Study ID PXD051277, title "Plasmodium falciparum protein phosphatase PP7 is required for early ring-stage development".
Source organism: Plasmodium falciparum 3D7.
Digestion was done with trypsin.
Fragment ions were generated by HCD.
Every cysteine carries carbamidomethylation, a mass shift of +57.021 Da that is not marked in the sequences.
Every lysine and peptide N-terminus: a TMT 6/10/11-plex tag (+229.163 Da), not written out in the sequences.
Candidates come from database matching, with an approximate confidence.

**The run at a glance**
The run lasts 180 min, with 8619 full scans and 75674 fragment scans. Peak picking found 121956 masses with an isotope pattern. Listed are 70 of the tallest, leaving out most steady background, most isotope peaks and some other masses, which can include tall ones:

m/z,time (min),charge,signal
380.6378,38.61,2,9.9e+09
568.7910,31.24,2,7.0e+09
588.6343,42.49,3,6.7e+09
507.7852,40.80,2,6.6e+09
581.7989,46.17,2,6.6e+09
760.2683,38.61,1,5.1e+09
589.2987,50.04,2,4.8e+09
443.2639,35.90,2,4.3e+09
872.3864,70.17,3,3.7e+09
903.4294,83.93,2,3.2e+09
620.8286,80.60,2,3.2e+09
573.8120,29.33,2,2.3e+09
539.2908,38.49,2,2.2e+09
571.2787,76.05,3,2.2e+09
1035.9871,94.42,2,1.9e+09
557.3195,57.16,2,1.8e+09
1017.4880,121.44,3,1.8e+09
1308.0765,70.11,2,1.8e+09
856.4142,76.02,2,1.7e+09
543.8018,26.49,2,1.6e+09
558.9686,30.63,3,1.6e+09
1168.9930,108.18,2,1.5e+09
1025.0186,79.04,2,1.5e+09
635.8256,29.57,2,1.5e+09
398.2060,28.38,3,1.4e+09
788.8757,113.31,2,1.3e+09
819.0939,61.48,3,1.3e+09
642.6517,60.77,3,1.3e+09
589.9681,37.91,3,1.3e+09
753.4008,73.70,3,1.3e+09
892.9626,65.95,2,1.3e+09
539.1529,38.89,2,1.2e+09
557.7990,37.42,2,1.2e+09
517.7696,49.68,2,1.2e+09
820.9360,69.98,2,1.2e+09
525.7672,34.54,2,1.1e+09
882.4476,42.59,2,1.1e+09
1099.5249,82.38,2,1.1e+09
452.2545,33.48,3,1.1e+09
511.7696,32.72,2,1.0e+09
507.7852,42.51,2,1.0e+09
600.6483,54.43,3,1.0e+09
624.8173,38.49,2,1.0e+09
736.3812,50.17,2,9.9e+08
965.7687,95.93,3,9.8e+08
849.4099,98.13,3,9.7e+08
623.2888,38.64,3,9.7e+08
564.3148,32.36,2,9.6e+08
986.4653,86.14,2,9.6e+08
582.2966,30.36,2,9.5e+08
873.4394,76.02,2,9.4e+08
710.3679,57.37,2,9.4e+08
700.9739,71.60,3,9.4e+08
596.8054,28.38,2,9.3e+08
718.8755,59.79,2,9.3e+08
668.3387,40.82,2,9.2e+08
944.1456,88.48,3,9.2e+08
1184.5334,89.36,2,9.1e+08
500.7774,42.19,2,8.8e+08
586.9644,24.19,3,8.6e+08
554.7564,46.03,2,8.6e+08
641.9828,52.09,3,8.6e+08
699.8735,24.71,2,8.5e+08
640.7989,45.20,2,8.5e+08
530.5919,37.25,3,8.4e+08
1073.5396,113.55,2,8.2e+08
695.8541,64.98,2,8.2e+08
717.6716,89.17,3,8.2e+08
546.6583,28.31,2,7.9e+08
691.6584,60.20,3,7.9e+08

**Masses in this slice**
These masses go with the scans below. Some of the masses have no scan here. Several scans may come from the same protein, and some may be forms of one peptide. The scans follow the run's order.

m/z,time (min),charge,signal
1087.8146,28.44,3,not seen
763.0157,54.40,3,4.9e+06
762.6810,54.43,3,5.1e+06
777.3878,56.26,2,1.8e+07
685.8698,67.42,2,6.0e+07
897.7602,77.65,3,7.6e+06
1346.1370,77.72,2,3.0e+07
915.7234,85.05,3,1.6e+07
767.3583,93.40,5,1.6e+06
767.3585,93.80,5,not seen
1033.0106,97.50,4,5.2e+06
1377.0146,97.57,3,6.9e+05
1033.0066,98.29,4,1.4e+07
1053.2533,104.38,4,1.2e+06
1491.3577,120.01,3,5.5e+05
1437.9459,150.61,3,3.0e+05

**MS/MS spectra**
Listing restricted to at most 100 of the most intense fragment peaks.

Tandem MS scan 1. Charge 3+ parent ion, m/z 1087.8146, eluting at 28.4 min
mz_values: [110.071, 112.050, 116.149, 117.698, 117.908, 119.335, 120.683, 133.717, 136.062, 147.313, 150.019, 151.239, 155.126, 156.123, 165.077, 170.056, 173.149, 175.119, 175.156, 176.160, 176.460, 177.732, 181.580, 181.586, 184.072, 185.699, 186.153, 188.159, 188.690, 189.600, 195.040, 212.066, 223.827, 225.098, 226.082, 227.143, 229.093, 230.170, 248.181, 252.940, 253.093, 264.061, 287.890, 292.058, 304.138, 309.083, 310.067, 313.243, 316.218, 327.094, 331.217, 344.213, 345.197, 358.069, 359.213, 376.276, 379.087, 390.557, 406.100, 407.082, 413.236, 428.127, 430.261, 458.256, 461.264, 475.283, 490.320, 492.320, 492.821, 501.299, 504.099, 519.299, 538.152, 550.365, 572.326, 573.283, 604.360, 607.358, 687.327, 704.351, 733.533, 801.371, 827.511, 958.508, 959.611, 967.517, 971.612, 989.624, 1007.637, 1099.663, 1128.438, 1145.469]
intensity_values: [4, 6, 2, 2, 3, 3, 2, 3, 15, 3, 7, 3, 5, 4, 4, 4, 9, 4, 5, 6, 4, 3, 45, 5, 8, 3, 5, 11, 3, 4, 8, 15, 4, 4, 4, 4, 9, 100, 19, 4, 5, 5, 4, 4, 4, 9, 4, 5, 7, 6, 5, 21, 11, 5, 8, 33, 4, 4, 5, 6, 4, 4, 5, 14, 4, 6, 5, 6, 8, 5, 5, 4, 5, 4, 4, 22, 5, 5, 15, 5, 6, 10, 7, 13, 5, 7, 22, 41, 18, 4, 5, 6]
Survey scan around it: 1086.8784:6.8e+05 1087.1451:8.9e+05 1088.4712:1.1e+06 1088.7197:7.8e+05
Best match: none found

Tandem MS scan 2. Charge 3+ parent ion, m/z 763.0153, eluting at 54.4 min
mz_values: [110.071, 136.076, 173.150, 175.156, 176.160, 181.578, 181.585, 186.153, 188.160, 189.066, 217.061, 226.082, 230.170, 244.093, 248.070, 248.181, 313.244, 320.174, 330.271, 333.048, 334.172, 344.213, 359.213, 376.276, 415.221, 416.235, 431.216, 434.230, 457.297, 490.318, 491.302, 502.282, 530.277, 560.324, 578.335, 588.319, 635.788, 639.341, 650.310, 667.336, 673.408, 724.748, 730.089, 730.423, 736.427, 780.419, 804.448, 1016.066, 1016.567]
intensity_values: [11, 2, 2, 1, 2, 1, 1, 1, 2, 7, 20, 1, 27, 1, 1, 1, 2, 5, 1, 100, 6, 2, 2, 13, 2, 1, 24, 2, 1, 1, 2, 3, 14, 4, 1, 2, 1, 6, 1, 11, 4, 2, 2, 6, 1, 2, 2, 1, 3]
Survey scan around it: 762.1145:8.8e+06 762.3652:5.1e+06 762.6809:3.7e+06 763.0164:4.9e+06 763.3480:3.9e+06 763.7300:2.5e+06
Best match: EGNHISCNENMIS[+79.9663]DK selected as M+1 - almost certain
Source protein: Proteasome activator complex subunit 4, putative (PF3D7_0812100, Q8IAV6)
Fragment matches: 376.276: y1 | 491.302: y2 | 359.213: b1 | 416.235: b2 | 530.277: b3 | 667.336: b4 | 334.172: b4²⁺ | 780.419: b5 | 434.230: b6²⁺ | 635.788: b9²⁺ | 560.324: y3-H3PO4 | 673.408: y4-H3PO4 | 804.448: y5-H3PO4 | 650.310: b4-NH3 | 502.282: a3 | 639.341: a4 | 110.071: imm(H) | 230.170: cleaved tag

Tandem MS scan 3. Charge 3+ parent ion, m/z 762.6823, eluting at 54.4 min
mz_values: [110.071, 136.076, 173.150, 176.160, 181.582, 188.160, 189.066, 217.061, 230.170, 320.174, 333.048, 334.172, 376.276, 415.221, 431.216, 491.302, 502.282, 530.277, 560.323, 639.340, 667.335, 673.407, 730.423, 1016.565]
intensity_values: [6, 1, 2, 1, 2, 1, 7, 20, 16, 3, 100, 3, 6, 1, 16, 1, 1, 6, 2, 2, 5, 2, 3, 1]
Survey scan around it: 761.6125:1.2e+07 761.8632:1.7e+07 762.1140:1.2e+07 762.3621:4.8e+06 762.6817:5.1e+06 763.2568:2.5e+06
Best match: EGNHISCNENMIS[+79.9663]DK - highly likely
Source protein: Proteasome activator complex subunit 4, putative (PF3D7_0812100, Q8IAV6)
Fragment matches: 376.276: y1 | 491.302: y2 | 530.277: b3 | 667.335: b4 | 334.172: b4²⁺ | 560.323: y3-H3PO4 | 673.407: y4-H3PO4 | 502.282: a3 | 639.340: a4 | 110.071: imm(H) | 230.170: cleaved tag

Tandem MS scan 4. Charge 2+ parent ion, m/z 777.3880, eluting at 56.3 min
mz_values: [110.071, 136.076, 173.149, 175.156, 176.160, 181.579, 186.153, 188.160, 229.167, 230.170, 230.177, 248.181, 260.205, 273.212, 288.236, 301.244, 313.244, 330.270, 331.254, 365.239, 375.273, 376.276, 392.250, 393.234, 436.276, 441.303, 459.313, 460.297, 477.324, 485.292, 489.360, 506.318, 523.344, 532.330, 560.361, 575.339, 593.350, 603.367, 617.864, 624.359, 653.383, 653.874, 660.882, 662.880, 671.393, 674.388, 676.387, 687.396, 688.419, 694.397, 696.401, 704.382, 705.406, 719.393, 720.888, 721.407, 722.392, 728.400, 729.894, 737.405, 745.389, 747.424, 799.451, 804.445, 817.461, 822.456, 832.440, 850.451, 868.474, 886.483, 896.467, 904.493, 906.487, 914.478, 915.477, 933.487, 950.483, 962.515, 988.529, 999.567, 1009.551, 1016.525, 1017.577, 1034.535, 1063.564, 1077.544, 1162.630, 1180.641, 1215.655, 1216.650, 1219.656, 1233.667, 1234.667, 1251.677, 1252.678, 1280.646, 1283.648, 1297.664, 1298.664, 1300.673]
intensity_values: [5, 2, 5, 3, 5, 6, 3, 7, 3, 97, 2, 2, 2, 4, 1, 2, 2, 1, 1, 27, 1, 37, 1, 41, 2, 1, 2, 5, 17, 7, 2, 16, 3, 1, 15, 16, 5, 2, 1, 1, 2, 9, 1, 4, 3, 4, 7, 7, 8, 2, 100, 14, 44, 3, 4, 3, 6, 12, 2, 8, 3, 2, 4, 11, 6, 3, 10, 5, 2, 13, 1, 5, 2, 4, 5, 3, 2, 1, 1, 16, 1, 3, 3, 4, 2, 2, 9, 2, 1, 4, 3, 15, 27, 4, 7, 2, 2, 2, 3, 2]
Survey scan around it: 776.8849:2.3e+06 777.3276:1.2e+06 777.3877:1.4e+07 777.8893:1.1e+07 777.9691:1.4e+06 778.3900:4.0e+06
Best match: YLS[+79.9663]EQM[+15.9949]TK - highly likely; alternatively YLSEQM[+15.9949]T[+79.9663]K - less likely
These differ only in where the modification sits.
Source protein: Uncharacterized protein (PF3D7_0828300, Q8IBB4)
Fragment matches (top candidate): 376.276: y1 | 477.324: y2 | 624.359: y3 | 393.234: b1 | 506.318: b2 | 459.313: y2-H2O | 460.297: y2-NH3 | 560.361: y3-CH4SO | 688.419: y4-CH4SO | 817.461: y5-CH4SO | 950.483: y6-H3PO4 | 1063.564: y7-H3PO4 | 575.339: b3-H3PO4 | 704.382: b4-H3PO4 | 832.440: b5-H3PO4 | 365.239: a1 | 728.400: precursor-H3PO4²⁺ | 745.389: precursor-CH4SO²⁺ | 136.076: imm(Y) | 230.170: cleaved tag

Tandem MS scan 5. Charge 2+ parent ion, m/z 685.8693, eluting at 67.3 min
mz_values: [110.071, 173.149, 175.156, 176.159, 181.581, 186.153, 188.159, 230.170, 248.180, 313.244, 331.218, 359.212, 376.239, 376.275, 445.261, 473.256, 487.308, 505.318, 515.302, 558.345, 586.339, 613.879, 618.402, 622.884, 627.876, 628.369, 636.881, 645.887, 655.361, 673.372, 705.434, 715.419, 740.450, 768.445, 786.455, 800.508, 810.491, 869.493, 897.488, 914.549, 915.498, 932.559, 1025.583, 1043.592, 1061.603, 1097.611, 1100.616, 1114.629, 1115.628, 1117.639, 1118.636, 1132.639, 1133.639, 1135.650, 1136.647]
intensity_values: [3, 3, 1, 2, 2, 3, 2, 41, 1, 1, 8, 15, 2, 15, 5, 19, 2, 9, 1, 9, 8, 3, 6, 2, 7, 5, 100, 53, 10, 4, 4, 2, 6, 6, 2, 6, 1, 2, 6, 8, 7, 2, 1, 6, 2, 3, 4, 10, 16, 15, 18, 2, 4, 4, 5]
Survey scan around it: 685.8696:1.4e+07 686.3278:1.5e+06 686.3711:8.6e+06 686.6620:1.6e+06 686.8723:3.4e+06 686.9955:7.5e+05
Best match: ENIS[+79.9663]IEK - almost certain
Source protein: Proteasome activator complex subunit 4, putative (PF3D7_0812100, Q8IAV6)
Fragment matches: 376.275: y1 | 505.318: y2 | 618.402: y3 | 359.212: b1 | 473.256: b2 | 586.339: b3 | 487.308: y2-H2O | 800.508: y5-H3PO4 | 914.549: y6-H3PO4 | 655.361: b4-H3PO4 | 768.445: b5-H3PO4 | 897.488: b6-H3PO4 | 331.218: a1 | 445.261: a2 | 558.345: a3 | 636.881: precursor-H3PO4²⁺ | 230.170: cleaved tag

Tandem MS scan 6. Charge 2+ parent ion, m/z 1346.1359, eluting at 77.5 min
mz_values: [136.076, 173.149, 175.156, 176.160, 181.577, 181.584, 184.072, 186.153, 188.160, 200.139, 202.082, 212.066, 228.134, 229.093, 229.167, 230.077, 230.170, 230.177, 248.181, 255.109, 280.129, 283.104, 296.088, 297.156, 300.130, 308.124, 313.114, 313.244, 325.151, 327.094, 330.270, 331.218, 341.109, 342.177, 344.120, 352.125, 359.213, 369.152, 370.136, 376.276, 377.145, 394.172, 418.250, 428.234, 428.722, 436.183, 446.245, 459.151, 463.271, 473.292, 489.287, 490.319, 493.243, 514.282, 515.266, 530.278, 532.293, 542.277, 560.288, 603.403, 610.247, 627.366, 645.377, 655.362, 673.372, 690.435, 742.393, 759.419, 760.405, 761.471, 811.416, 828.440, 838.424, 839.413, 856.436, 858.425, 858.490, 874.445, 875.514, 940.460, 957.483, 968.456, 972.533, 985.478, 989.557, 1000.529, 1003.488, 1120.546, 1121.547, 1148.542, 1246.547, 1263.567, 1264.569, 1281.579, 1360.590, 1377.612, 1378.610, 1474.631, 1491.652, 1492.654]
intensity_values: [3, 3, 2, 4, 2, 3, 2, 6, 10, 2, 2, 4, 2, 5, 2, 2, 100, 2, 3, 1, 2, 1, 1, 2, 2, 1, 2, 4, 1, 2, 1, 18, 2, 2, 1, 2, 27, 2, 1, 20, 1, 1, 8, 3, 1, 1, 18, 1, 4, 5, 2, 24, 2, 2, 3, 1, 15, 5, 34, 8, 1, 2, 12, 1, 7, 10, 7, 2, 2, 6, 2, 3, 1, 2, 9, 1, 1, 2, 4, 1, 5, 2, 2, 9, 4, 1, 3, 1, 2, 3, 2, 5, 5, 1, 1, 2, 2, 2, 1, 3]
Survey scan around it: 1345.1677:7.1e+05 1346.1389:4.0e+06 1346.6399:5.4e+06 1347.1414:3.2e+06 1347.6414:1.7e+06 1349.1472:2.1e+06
Best match: ESNIS[+79.9663]NEYDNNINNASINK - almost certain
Source protein: Proteasome activator complex subunit 4, putative (PF3D7_0812100, Q8IAV6)
Fragment matches: 376.276: y1 | 490.319: y2 | 603.403: y3 | 690.435: y4 | 761.471: y5 | 875.514: y6 | 989.557: y7 | 359.213: b1 | 446.245: b2 | 560.288: b3 | 673.372: b4 | 473.292: y2-NH3 | 858.490: y6-NH3 | 972.533: y7-NH3 | 428.234: b2-H2O | 542.277: b3-H2O | 655.362: b4-H2O | 742.393: b5-H3PO4 | 856.436: b6-H3PO4 | 985.478: b7-H3PO4 | 1148.542: b8-H3PO4 | 1263.567: b9-H3PO4 | 1377.612: b10-H3PO4 | 1491.652: b11-H3PO4 | 331.218: a1 | 418.250: a2 | 532.293: a3 | 645.377: a4 | 184.072: internal SN-H2O | 200.139: internal NI-CO | 202.082: internal SN | 228.134: internal NI | 229.093: internal NN | 230.077: internal DN | 300.130: internal NNA | 342.177: internal NNI | 344.120: internal DNN | 136.076: imm(Y) | 230.170: cleaved tag | 1264.569: b9-H3PO4 13C | 1378.610: b10-H3PO4 13C

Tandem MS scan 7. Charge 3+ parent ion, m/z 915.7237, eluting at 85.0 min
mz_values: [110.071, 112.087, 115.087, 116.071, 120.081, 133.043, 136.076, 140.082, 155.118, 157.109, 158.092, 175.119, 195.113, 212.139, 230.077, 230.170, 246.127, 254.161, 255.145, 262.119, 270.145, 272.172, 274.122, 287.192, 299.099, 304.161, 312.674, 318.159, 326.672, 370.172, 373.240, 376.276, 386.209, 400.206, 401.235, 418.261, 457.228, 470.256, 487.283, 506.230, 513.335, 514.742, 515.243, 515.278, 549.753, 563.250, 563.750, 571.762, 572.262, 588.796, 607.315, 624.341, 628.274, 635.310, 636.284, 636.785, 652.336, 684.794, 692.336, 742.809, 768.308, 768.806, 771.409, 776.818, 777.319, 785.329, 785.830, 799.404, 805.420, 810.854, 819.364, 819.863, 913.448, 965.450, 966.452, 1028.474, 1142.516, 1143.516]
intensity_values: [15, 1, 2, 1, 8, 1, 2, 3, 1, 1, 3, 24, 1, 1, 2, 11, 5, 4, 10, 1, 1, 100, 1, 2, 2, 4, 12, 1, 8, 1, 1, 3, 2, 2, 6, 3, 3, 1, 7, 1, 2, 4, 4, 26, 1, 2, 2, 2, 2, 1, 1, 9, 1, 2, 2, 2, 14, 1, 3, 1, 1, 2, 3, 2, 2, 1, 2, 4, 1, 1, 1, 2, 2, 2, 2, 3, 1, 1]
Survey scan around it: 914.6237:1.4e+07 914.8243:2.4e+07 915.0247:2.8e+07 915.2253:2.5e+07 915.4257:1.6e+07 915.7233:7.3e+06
Best match: GNNHFNDNENDS[+79.9663]ICIGTFDPR - almost certain
Source protein: Uncharacterized protein (PF3D7_0828300, Q8IBB4)
Fragment matches: 175.119: y1 | 272.172: y2 | 635.310: y5 | 318.159: y5²⁺ | 692.336: y6 | 805.420: y7 | 965.450: y8 | 287.192: b1 | 401.235: b2 | 515.278: b3 | 652.336: b4 | 326.672: b4²⁺ | 799.404: b5 | 400.206: b5²⁺ | 913.448: b6 | 457.228: b6²⁺ | 1028.474: b7 | 514.742: b7²⁺ | 1142.516: b8 | 571.762: b8²⁺ | 636.284: b9²⁺ | 157.109: y1-H2O | 158.092: y1-NH3 | 254.161: y2-H2O | 255.145: y2-NH3 | 370.172: y3-NH3 | 506.230: b7-NH3²⁺ | 563.250: b8-NH3²⁺ | 684.794: b10-NH3²⁺ | 785.329: b12-H3PO4²⁺ | 373.240: a2 | 487.283: a3 | 624.341: a4 | 771.409: a5 | 230.077: internal ND | 246.127: internal IC-CO | 262.119: internal FN | 274.122: internal IC | 110.071: imm(H) | 112.087: imm(R-NH3) | 120.081: imm(F) | 133.043: imm(C(cam)) | 230.170: cleaved tag | 515.243: b7²⁺ 13C | 563.750: b8-NH3²⁺ 13C | 572.262: b8²⁺ 13C | 636.785: b9²⁺ 13C | 785.830: b12-H3PO4²⁺ 13C | 966.452: y8 13C | 1143.516: b8 13C

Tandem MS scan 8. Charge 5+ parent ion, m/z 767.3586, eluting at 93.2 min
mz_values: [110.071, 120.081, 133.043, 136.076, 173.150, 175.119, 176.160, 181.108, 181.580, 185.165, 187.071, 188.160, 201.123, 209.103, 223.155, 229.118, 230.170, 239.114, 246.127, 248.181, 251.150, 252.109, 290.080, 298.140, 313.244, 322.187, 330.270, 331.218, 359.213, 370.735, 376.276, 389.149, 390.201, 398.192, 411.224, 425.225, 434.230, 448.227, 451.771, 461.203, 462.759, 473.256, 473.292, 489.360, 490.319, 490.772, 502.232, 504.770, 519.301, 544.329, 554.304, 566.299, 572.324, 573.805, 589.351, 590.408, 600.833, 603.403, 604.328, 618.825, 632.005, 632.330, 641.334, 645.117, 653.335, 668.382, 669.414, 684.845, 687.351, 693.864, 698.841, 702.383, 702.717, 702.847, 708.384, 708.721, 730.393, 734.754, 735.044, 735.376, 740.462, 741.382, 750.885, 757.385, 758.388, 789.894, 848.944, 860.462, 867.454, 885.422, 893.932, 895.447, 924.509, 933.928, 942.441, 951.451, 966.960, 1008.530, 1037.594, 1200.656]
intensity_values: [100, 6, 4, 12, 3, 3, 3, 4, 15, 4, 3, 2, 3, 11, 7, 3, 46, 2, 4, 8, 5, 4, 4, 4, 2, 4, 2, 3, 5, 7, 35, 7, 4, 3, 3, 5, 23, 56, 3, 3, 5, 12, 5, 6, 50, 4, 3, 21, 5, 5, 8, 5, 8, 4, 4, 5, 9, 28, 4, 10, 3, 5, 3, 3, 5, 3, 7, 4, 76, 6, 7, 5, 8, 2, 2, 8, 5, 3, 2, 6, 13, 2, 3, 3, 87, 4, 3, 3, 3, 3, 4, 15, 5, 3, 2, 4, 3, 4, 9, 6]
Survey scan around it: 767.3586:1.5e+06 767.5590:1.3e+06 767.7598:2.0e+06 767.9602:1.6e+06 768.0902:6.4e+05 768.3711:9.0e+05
Best match: ENVDAHIVECISTHNGNDNGEYIS[+79.9663]DHLNK - almost certain
Source protein: Proteasome activator complex subunit 4, putative (PF3D7_0812100, Q8IAV6)
Fragment matches: 376.276: y1 | 490.319: y2 | 603.403: y3 | 740.462: y4 | 370.735: y4²⁺ | 359.213: b1 | 473.256: b2 | 572.324: b3 | 687.351: b4 | 758.388: b5 | 895.447: b6 | 448.227: b6²⁺ | 1008.530: b7 | 504.770: b7²⁺ | 554.304: b8²⁺ | 618.825: b9²⁺ | 698.841: b10²⁺ | 473.292: y2-NH3 | 924.509: y6-H3PO4 | 462.759: y6-H3PO4²⁺ | 1037.594: y7-H3PO4 | 519.301: y7-H3PO4²⁺ | 1200.656: y8-H3PO4 | 600.833: y8-H3PO4²⁺ | 693.864: y10-H3PO4²⁺ | 750.885: y11-H3PO4²⁺ | 893.932: y14-H3PO4²⁺ | 789.894: b12-H2O²⁺ | 331.218: a1 | 544.329: a3 | 730.393: a5 | 867.454: a6 | 181.108: internal AH-CO | 187.071: internal DA | 201.123: internal IS | 209.103: internal AH | 223.155: internal HI-CO | 229.118: internal VE | 239.114: internal TH | 251.150: internal HI | 252.109: internal HN | 290.080: internal EC | 322.187: internal AHI | 389.149: internal VEC | 502.232: internal IVEC | 110.071: imm(H) | 133.043: imm(C(cam)) | 136.076: imm(Y) | 230.170: cleaved tag

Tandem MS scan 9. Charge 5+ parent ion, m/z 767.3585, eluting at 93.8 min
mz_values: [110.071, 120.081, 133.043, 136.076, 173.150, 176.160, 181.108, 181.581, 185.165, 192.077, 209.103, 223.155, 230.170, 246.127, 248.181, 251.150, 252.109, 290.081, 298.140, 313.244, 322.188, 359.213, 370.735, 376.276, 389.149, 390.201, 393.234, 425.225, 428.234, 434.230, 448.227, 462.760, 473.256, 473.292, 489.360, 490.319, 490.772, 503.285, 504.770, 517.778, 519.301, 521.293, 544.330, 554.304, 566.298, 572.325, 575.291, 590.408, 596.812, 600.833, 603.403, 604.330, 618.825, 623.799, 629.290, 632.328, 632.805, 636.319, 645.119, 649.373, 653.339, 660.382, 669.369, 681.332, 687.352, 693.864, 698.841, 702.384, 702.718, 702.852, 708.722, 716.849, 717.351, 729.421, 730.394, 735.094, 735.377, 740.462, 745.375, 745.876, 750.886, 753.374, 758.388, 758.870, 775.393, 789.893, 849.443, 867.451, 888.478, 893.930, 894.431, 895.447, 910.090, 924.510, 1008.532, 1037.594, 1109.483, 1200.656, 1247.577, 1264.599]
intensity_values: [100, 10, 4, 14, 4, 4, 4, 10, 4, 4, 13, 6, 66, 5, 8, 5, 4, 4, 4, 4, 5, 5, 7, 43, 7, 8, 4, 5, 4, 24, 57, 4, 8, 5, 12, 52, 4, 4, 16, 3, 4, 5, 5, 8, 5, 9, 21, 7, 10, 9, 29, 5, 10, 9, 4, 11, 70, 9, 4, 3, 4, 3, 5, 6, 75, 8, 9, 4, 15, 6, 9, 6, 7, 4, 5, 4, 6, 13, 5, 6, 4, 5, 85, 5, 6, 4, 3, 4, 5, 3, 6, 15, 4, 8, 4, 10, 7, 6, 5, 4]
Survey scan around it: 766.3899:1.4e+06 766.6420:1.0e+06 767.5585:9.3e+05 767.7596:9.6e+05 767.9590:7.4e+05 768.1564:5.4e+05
Same precursor as scan 8. Shared peaks include scan 8's b8²⁺, b9²⁺, b10²⁺, y1, y2, y3, y4 and y4²⁺.
Best match: ENVDAHIVECISTHNGNDNGEYIS[+79.9663]DHLNK - almost certain
Source protein: Proteasome activator complex subunit 4, putative (PF3D7_0812100, Q8IAV6)
Fragment matches: 376.276: y1 | 490.319: y2 | 603.403: y3 | 740.462: y4 | 370.735: y4²⁺ | 359.213: b1 | 473.256: b2 | 572.325: b3 | 687.352: b4 | 758.388: b5 | 895.447: b6 | 448.227: b6²⁺ | 1008.532: b7 | 504.770: b7²⁺ | 554.304: b8²⁺ | 618.825: b9²⁺ | 698.841: b10²⁺ | 473.292: y2-NH3 | 924.510: y6-H3PO4 | 462.760: y6-H3PO4²⁺ | 1037.594: y7-H3PO4 | 519.301: y7-H3PO4²⁺ | 1200.656: y8-H3PO4 | 600.833: y8-H3PO4²⁺ | 693.864: y10-H3PO4²⁺ | 750.886: y11-H3PO4²⁺ | 893.930: y14-H3PO4²⁺ | 789.893: b12-H2O²⁺ | 544.330: a3 | 730.394: a5 | 867.451: a6 | 181.108: internal AH-CO | 209.103: internal AH | 223.155: internal HI-CO | 251.150: internal HI | 252.109: internal HN | 290.081: internal EC | 322.188: internal AHI | 389.149: internal VEC | 110.071: imm(H) | 133.043: imm(C(cam)) | 136.076: imm(Y) | 230.170: cleaved tag | 894.431: y14-H3PO4²⁺ 13C

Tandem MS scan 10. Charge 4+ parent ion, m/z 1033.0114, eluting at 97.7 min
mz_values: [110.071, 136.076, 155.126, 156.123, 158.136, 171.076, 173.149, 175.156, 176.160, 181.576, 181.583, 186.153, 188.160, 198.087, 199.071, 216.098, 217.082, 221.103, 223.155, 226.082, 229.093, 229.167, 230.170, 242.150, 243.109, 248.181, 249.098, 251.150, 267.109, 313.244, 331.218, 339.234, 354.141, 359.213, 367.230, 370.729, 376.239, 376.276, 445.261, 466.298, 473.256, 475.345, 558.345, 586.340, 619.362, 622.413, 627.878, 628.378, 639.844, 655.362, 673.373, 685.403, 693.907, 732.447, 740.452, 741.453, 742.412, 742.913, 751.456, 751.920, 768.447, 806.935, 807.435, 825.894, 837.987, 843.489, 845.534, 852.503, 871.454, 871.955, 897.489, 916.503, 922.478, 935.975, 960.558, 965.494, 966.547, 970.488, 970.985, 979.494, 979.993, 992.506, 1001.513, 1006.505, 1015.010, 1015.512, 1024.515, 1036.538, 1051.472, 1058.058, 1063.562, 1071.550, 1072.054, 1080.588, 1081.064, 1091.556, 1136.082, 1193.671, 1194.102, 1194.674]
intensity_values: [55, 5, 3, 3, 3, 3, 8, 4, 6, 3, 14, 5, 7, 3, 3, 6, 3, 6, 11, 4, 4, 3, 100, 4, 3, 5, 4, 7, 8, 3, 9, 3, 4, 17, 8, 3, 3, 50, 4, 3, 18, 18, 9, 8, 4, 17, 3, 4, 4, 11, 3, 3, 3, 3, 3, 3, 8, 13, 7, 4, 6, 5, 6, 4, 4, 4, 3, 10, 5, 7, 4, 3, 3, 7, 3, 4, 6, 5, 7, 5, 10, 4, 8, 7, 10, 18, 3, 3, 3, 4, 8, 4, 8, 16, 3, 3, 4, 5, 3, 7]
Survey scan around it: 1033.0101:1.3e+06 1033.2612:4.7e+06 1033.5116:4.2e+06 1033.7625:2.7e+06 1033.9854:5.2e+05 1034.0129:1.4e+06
Against scan 5, this peptide measures about 2758.29 Da heavier. Recurring here: that scan's b1, b2, b3 and y1.
Best match: ENIS[+79.9663]IEKNDEEESAIQNTSEHINNTEFVK - almost certain
Source protein: Proteasome activator complex subunit 4, putative (PF3D7_0812100, Q8IAV6)
Fragment matches: 376.276: y1 | 475.345: y2 | 622.413: y3 | 751.456: y4 | 852.503: y5 | 966.547: y6 | 1080.588: y7 | 1193.671: y8 | 1081.064: y17²⁺ | 359.213: b1 | 473.256: b2 | 586.340: b3 | 367.230: y4-H2O²⁺ | 1063.562: y7-NH3 | 1072.054: y17-H2O²⁺ | 655.362: b4-H3PO4 | 768.447: b5-H3PO4 | 897.489: b6-H3PO4 | 627.878: b7-H3PO4²⁺ | 742.412: b9-H3PO4²⁺ | 806.935: b10-H3PO4²⁺ | 871.454: b11-H3PO4²⁺ | 935.975: b12-H3PO4²⁺ | 979.494: b13-H3PO4²⁺ | 1015.010: b14-H3PO4²⁺ | 1071.550: b15-H3PO4²⁺ | 331.218: a1 | 445.261: a2 | 558.345: a3 | 198.087: internal NT-H2O | 199.071: internal ES-H2O | 216.098: internal NT | 217.082: internal ES | 223.155: internal HI-CO | 229.093: internal NN | 242.150: internal IQ | 243.109: internal QN | 249.098: internal EH-H2O | 251.150: internal HI | 267.109: internal EH | 354.141: internal SEH | 110.071: imm(H) | 230.170: cleaved tag | 628.378: b7-H3PO4²⁺ 13C | 742.913: b9-H3PO4²⁺ 13C | 807.435: b10-H3PO4²⁺ 13C | 871.955: b11-H3PO4²⁺ 13C | 979.993: b13-H3PO4²⁺ 13C | 1015.512: b14-H3PO4²⁺ 13C | 1194.674: y8 13C

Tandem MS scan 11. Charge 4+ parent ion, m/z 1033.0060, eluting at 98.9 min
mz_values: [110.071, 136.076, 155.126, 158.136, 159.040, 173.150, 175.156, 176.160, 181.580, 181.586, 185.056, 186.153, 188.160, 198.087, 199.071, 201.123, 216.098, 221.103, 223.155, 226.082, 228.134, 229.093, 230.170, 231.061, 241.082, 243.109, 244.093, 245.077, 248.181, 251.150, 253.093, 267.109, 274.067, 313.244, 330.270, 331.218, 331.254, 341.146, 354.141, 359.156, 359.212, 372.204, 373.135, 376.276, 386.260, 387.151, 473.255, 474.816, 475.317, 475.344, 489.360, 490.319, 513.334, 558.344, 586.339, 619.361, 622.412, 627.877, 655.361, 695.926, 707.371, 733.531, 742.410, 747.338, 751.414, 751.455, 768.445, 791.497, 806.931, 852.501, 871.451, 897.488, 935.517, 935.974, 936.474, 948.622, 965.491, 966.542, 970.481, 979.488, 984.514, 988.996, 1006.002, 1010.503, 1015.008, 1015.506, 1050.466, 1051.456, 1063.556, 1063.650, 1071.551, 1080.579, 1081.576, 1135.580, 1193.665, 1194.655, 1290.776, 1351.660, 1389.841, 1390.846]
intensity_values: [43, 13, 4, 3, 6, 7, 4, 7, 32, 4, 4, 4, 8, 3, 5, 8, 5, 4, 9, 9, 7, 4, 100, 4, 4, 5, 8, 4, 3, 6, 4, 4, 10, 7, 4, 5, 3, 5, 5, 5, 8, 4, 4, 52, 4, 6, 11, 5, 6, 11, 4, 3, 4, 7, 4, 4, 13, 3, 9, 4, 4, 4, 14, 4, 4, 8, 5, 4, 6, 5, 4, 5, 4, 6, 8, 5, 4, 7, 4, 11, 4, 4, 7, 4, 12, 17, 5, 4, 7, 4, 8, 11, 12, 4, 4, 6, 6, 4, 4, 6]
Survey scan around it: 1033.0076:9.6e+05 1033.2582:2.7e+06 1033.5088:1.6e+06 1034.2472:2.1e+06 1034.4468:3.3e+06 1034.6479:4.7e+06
The same precursor as scan 10. Recurring here: that scan's y1, y2, y3, y4, y5, y6, y7 and y8.
Best match: ENIS[+79.9663]IEKNDEEESAIQNTSEHINNTEFVK - almost certain
Source protein: Proteasome activator complex subunit 4, putative (PF3D7_0812100, Q8IAV6)
Fragment matches: 376.276: y1 | 475.344: y2 | 622.412: y3 | 751.455: y4 | 852.501: y5 | 966.542: y6 | 1080.579: y7 | 1193.665: y8 | 359.212: b1 | 473.255: b2 | 586.339: b3 | 1063.556: y7-NH3 | 936.474: y14-H2O²⁺ | 655.361: b4-H3PO4 | 768.445: b5-H3PO4 | 897.488: b6-H3PO4 | 627.877: b7-H3PO4²⁺ | 742.410: b9-H3PO4²⁺ | 806.931: b10-H3PO4²⁺ | 871.451: b11-H3PO4²⁺ | 935.974: b12-H3PO4²⁺ | 979.488: b13-H3PO4²⁺ | 1015.008: b14-H3PO4²⁺ | 1071.551: b15-H3PO4²⁺ | 1135.580: b16-H3PO4²⁺ | 331.218: a1 | 558.344: a3 | 354.141: internal SEH | 110.071: imm(H) | 230.170: cleaved tag | 1015.506: b14-H3PO4²⁺ 13C | 1081.576: y7 13C

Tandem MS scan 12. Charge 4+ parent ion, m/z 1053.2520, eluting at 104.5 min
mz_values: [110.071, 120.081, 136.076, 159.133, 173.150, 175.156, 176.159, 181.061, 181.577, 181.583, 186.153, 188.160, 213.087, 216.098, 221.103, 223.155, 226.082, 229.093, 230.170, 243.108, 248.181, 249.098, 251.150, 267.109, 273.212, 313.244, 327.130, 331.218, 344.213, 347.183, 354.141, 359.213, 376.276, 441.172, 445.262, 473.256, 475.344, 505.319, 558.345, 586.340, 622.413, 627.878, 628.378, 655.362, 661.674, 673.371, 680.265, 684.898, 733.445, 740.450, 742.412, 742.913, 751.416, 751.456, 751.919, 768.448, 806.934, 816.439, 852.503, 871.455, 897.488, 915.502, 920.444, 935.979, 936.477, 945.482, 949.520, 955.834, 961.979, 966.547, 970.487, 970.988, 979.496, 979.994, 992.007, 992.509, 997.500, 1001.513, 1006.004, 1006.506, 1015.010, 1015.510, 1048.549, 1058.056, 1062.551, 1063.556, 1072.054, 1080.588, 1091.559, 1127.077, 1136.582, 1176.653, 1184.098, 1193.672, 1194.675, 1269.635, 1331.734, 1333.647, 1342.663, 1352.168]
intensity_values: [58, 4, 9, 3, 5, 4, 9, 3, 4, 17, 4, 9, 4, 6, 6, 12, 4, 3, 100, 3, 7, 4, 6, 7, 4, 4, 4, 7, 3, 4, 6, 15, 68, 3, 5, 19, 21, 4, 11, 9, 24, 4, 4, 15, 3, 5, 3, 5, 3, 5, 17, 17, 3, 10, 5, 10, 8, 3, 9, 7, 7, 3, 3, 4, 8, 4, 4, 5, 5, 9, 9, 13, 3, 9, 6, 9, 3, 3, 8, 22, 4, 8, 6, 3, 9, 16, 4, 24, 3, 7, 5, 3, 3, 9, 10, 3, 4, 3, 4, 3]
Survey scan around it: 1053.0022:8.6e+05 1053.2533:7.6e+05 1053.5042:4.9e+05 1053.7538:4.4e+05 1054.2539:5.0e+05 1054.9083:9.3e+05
Best match: ENIS[+79.9663]IEKNDEEESAIQNTS[+79.9663]EHINNTEFVK selected as M+1 - about even; alternatively ENIS[+79.9663]IEKNDEEESAIQNT[+79.9663]SEHINNTEFVK selected as M+1 - about even
These differ only in where the modification sits.
Source protein: Proteasome activator complex subunit 4, putative (PF3D7_0812100, Q8IAV6)
Fragment matches (top candidate): 376.276: y1 | 475.344: y2 | 622.413: y3 | 751.456: y4 | 852.503: y5 | 966.547: y6 | 1080.588: y7 | 1193.672: y8 | 359.213: b1 | 473.256: b2 | 586.340: b3 | 920.444: b11²⁺ | 733.445: y4-H2O | 949.520: y6-NH3 | 1063.556: y7-NH3 | 1176.653: y8-NH3 | 936.477: y14-H3PO4²⁺ | 1072.054: y17-H3PO4²⁺ | 1136.582: y18-H3PO4²⁺ | 655.362: b4-H3PO4 | 768.448: b5-H3PO4 | 897.488: b6-H3PO4 | 627.878: b7-H3PO4²⁺ | 684.898: b8-H3PO4²⁺ | 742.412: b9-H3PO4²⁺ | 806.934: b10-H3PO4²⁺ | 871.455: b11-H3PO4²⁺ | 935.979: b12-H3PO4²⁺ | 979.496: b13-H3PO4²⁺ | 1015.010: b14-H3PO4²⁺ | 331.218: a1 | 445.262: a2 | 558.345: a3 | 216.098: internal NT | 223.155: internal HI-CO | 229.093: internal NN | 243.108: internal QN | 249.098: internal EH-H2O | 251.150: internal HI | 267.109: internal EH | 110.071: imm(H) | 120.081: imm(F) | 230.170: cleaved tag | 628.378: b7-H3PO4²⁺ 13C | 742.913: b9-H3PO4²⁺ 13C | 979.994: b13-H3PO4²⁺ 13C | 1015.510: b14-H3PO4²⁺ 13C | 1194.675: y8 13C

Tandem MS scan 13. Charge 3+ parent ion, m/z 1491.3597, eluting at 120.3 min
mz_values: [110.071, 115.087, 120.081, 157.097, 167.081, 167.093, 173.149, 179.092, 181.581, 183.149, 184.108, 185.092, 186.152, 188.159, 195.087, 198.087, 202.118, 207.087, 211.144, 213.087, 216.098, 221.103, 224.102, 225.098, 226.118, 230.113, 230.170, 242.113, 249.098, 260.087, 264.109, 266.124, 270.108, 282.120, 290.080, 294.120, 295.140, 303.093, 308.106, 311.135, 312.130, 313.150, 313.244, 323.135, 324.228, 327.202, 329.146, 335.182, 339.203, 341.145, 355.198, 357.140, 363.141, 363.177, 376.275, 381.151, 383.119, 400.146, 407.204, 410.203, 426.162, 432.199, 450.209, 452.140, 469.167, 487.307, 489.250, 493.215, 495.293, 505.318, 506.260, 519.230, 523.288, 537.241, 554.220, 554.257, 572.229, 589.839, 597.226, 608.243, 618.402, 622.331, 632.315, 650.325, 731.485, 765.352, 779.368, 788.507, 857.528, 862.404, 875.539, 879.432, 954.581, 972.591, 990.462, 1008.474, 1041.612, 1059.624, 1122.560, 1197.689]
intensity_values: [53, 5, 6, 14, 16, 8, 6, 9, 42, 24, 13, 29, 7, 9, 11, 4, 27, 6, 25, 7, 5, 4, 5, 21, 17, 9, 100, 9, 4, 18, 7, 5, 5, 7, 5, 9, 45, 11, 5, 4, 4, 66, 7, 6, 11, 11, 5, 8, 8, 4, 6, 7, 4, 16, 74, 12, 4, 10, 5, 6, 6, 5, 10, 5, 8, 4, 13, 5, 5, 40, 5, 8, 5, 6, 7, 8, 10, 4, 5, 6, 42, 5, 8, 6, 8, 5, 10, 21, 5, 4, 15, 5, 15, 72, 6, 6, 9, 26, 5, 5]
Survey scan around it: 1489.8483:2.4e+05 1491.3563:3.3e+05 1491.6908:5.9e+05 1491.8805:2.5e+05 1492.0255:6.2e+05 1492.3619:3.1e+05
Best match: no peptide assigned

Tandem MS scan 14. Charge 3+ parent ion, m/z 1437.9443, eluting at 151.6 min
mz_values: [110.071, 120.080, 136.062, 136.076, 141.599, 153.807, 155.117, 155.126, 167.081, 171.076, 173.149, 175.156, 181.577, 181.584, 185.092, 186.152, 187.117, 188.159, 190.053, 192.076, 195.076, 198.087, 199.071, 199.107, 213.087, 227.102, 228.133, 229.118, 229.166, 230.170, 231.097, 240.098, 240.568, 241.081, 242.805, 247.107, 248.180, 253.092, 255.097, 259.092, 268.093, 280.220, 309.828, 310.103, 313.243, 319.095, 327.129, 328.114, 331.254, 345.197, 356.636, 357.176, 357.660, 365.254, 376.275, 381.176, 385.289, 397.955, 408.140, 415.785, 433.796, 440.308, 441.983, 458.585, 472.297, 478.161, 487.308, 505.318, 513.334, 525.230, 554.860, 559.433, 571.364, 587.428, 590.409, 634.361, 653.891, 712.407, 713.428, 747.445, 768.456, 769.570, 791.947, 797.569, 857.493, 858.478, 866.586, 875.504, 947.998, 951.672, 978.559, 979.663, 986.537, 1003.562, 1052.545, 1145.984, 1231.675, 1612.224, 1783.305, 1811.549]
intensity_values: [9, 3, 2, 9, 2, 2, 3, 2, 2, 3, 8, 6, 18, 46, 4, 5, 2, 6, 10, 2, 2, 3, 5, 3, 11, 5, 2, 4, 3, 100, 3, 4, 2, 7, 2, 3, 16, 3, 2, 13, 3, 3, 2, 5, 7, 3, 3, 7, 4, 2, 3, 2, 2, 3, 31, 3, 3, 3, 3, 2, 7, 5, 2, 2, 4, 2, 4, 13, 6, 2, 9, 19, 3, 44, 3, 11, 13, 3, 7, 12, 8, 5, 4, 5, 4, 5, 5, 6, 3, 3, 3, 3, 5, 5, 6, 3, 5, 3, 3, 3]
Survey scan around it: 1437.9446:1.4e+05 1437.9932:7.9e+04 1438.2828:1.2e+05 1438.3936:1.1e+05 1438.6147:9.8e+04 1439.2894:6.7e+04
Best match: unassigned

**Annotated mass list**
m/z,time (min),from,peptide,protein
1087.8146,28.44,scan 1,unknown,-
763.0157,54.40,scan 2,EGNHISCNENMIS[+79.9663]DK selected as M+1,"Proteasome activator complex subunit 4, putative (Q8IAV6)"
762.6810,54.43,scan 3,EGNHISCNENMIS[+79.9663]DK,"Proteasome activator complex subunit 4, putative (Q8IAV6)"
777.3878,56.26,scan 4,YLS[+79.9663]EQM[+15.9949]TK (site uncertain),Uncharacterized protein (Q8IBB4)
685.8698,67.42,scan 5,ENIS[+79.9663]IEK,"Proteasome activator complex subunit 4, putative (Q8IAV6)"
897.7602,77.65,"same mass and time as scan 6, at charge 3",ESNIS[+79.9663]NEYDNNINNASINK,"Proteasome activator complex subunit 4, putative (Q8IAV6)"
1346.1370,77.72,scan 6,ESNIS[+79.9663]NEYDNNINNASINK,"Proteasome activator complex subunit 4, putative (Q8IAV6)"
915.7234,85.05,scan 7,GNNHFNDNENDS[+79.9663]ICIGTFDPR,Uncharacterized protein (Q8IBB4)
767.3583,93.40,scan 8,ENVDAHIVECISTHNGNDNGEYIS[+79.9663]DHLNK,"Proteasome activator complex subunit 4, putative (Q8IAV6)"
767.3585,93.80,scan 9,ENVDAHIVECISTHNGNDNGEYIS[+79.9663]DHLNK,"Proteasome activator complex subunit 4, putative (Q8IAV6)"
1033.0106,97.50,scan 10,ENIS[+79.9663]IEKNDEEESAIQNTSEHINNTEFVK,"Proteasome activator complex subunit 4, putative (Q8IAV6)"
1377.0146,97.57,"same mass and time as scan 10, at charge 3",ENIS[+79.9663]IEKNDEEESAIQNTSEHINNTEFVK,"Proteasome activator complex subunit 4, putative (Q8IAV6)"
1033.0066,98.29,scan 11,ENIS[+79.9663]IEKNDEEESAIQNTSEHINNTEFVK,"Proteasome activator complex subunit 4, putative (Q8IAV6)"
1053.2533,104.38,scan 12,ENIS[+79.9663]IEKNDEEESAIQNTS[+79.9663]EHINNTEFVK selected as M+1 (site uncertain),"Proteasome activator complex subunit 4, putative (Q8IAV6)"
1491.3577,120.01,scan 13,unknown,-
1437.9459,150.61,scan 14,unknown,-

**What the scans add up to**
- Scans 2, 3, 5, 6, 8, 9, 10, 11 and 12: 5 peptides of Proteasome activator complex subunit 4, putative (PF3D7_0812100, Q8IAV6). These scans cover residues 1699-1746, 2041-2069 and 2076-2090 of its 2651 residues.
- Scans 4 and 7: 2 peptides of Uncharacterized protein (PF3D7_0828300, Q8IBB4). These scans cover residues 64-71 and 380-400 of its 552 residues.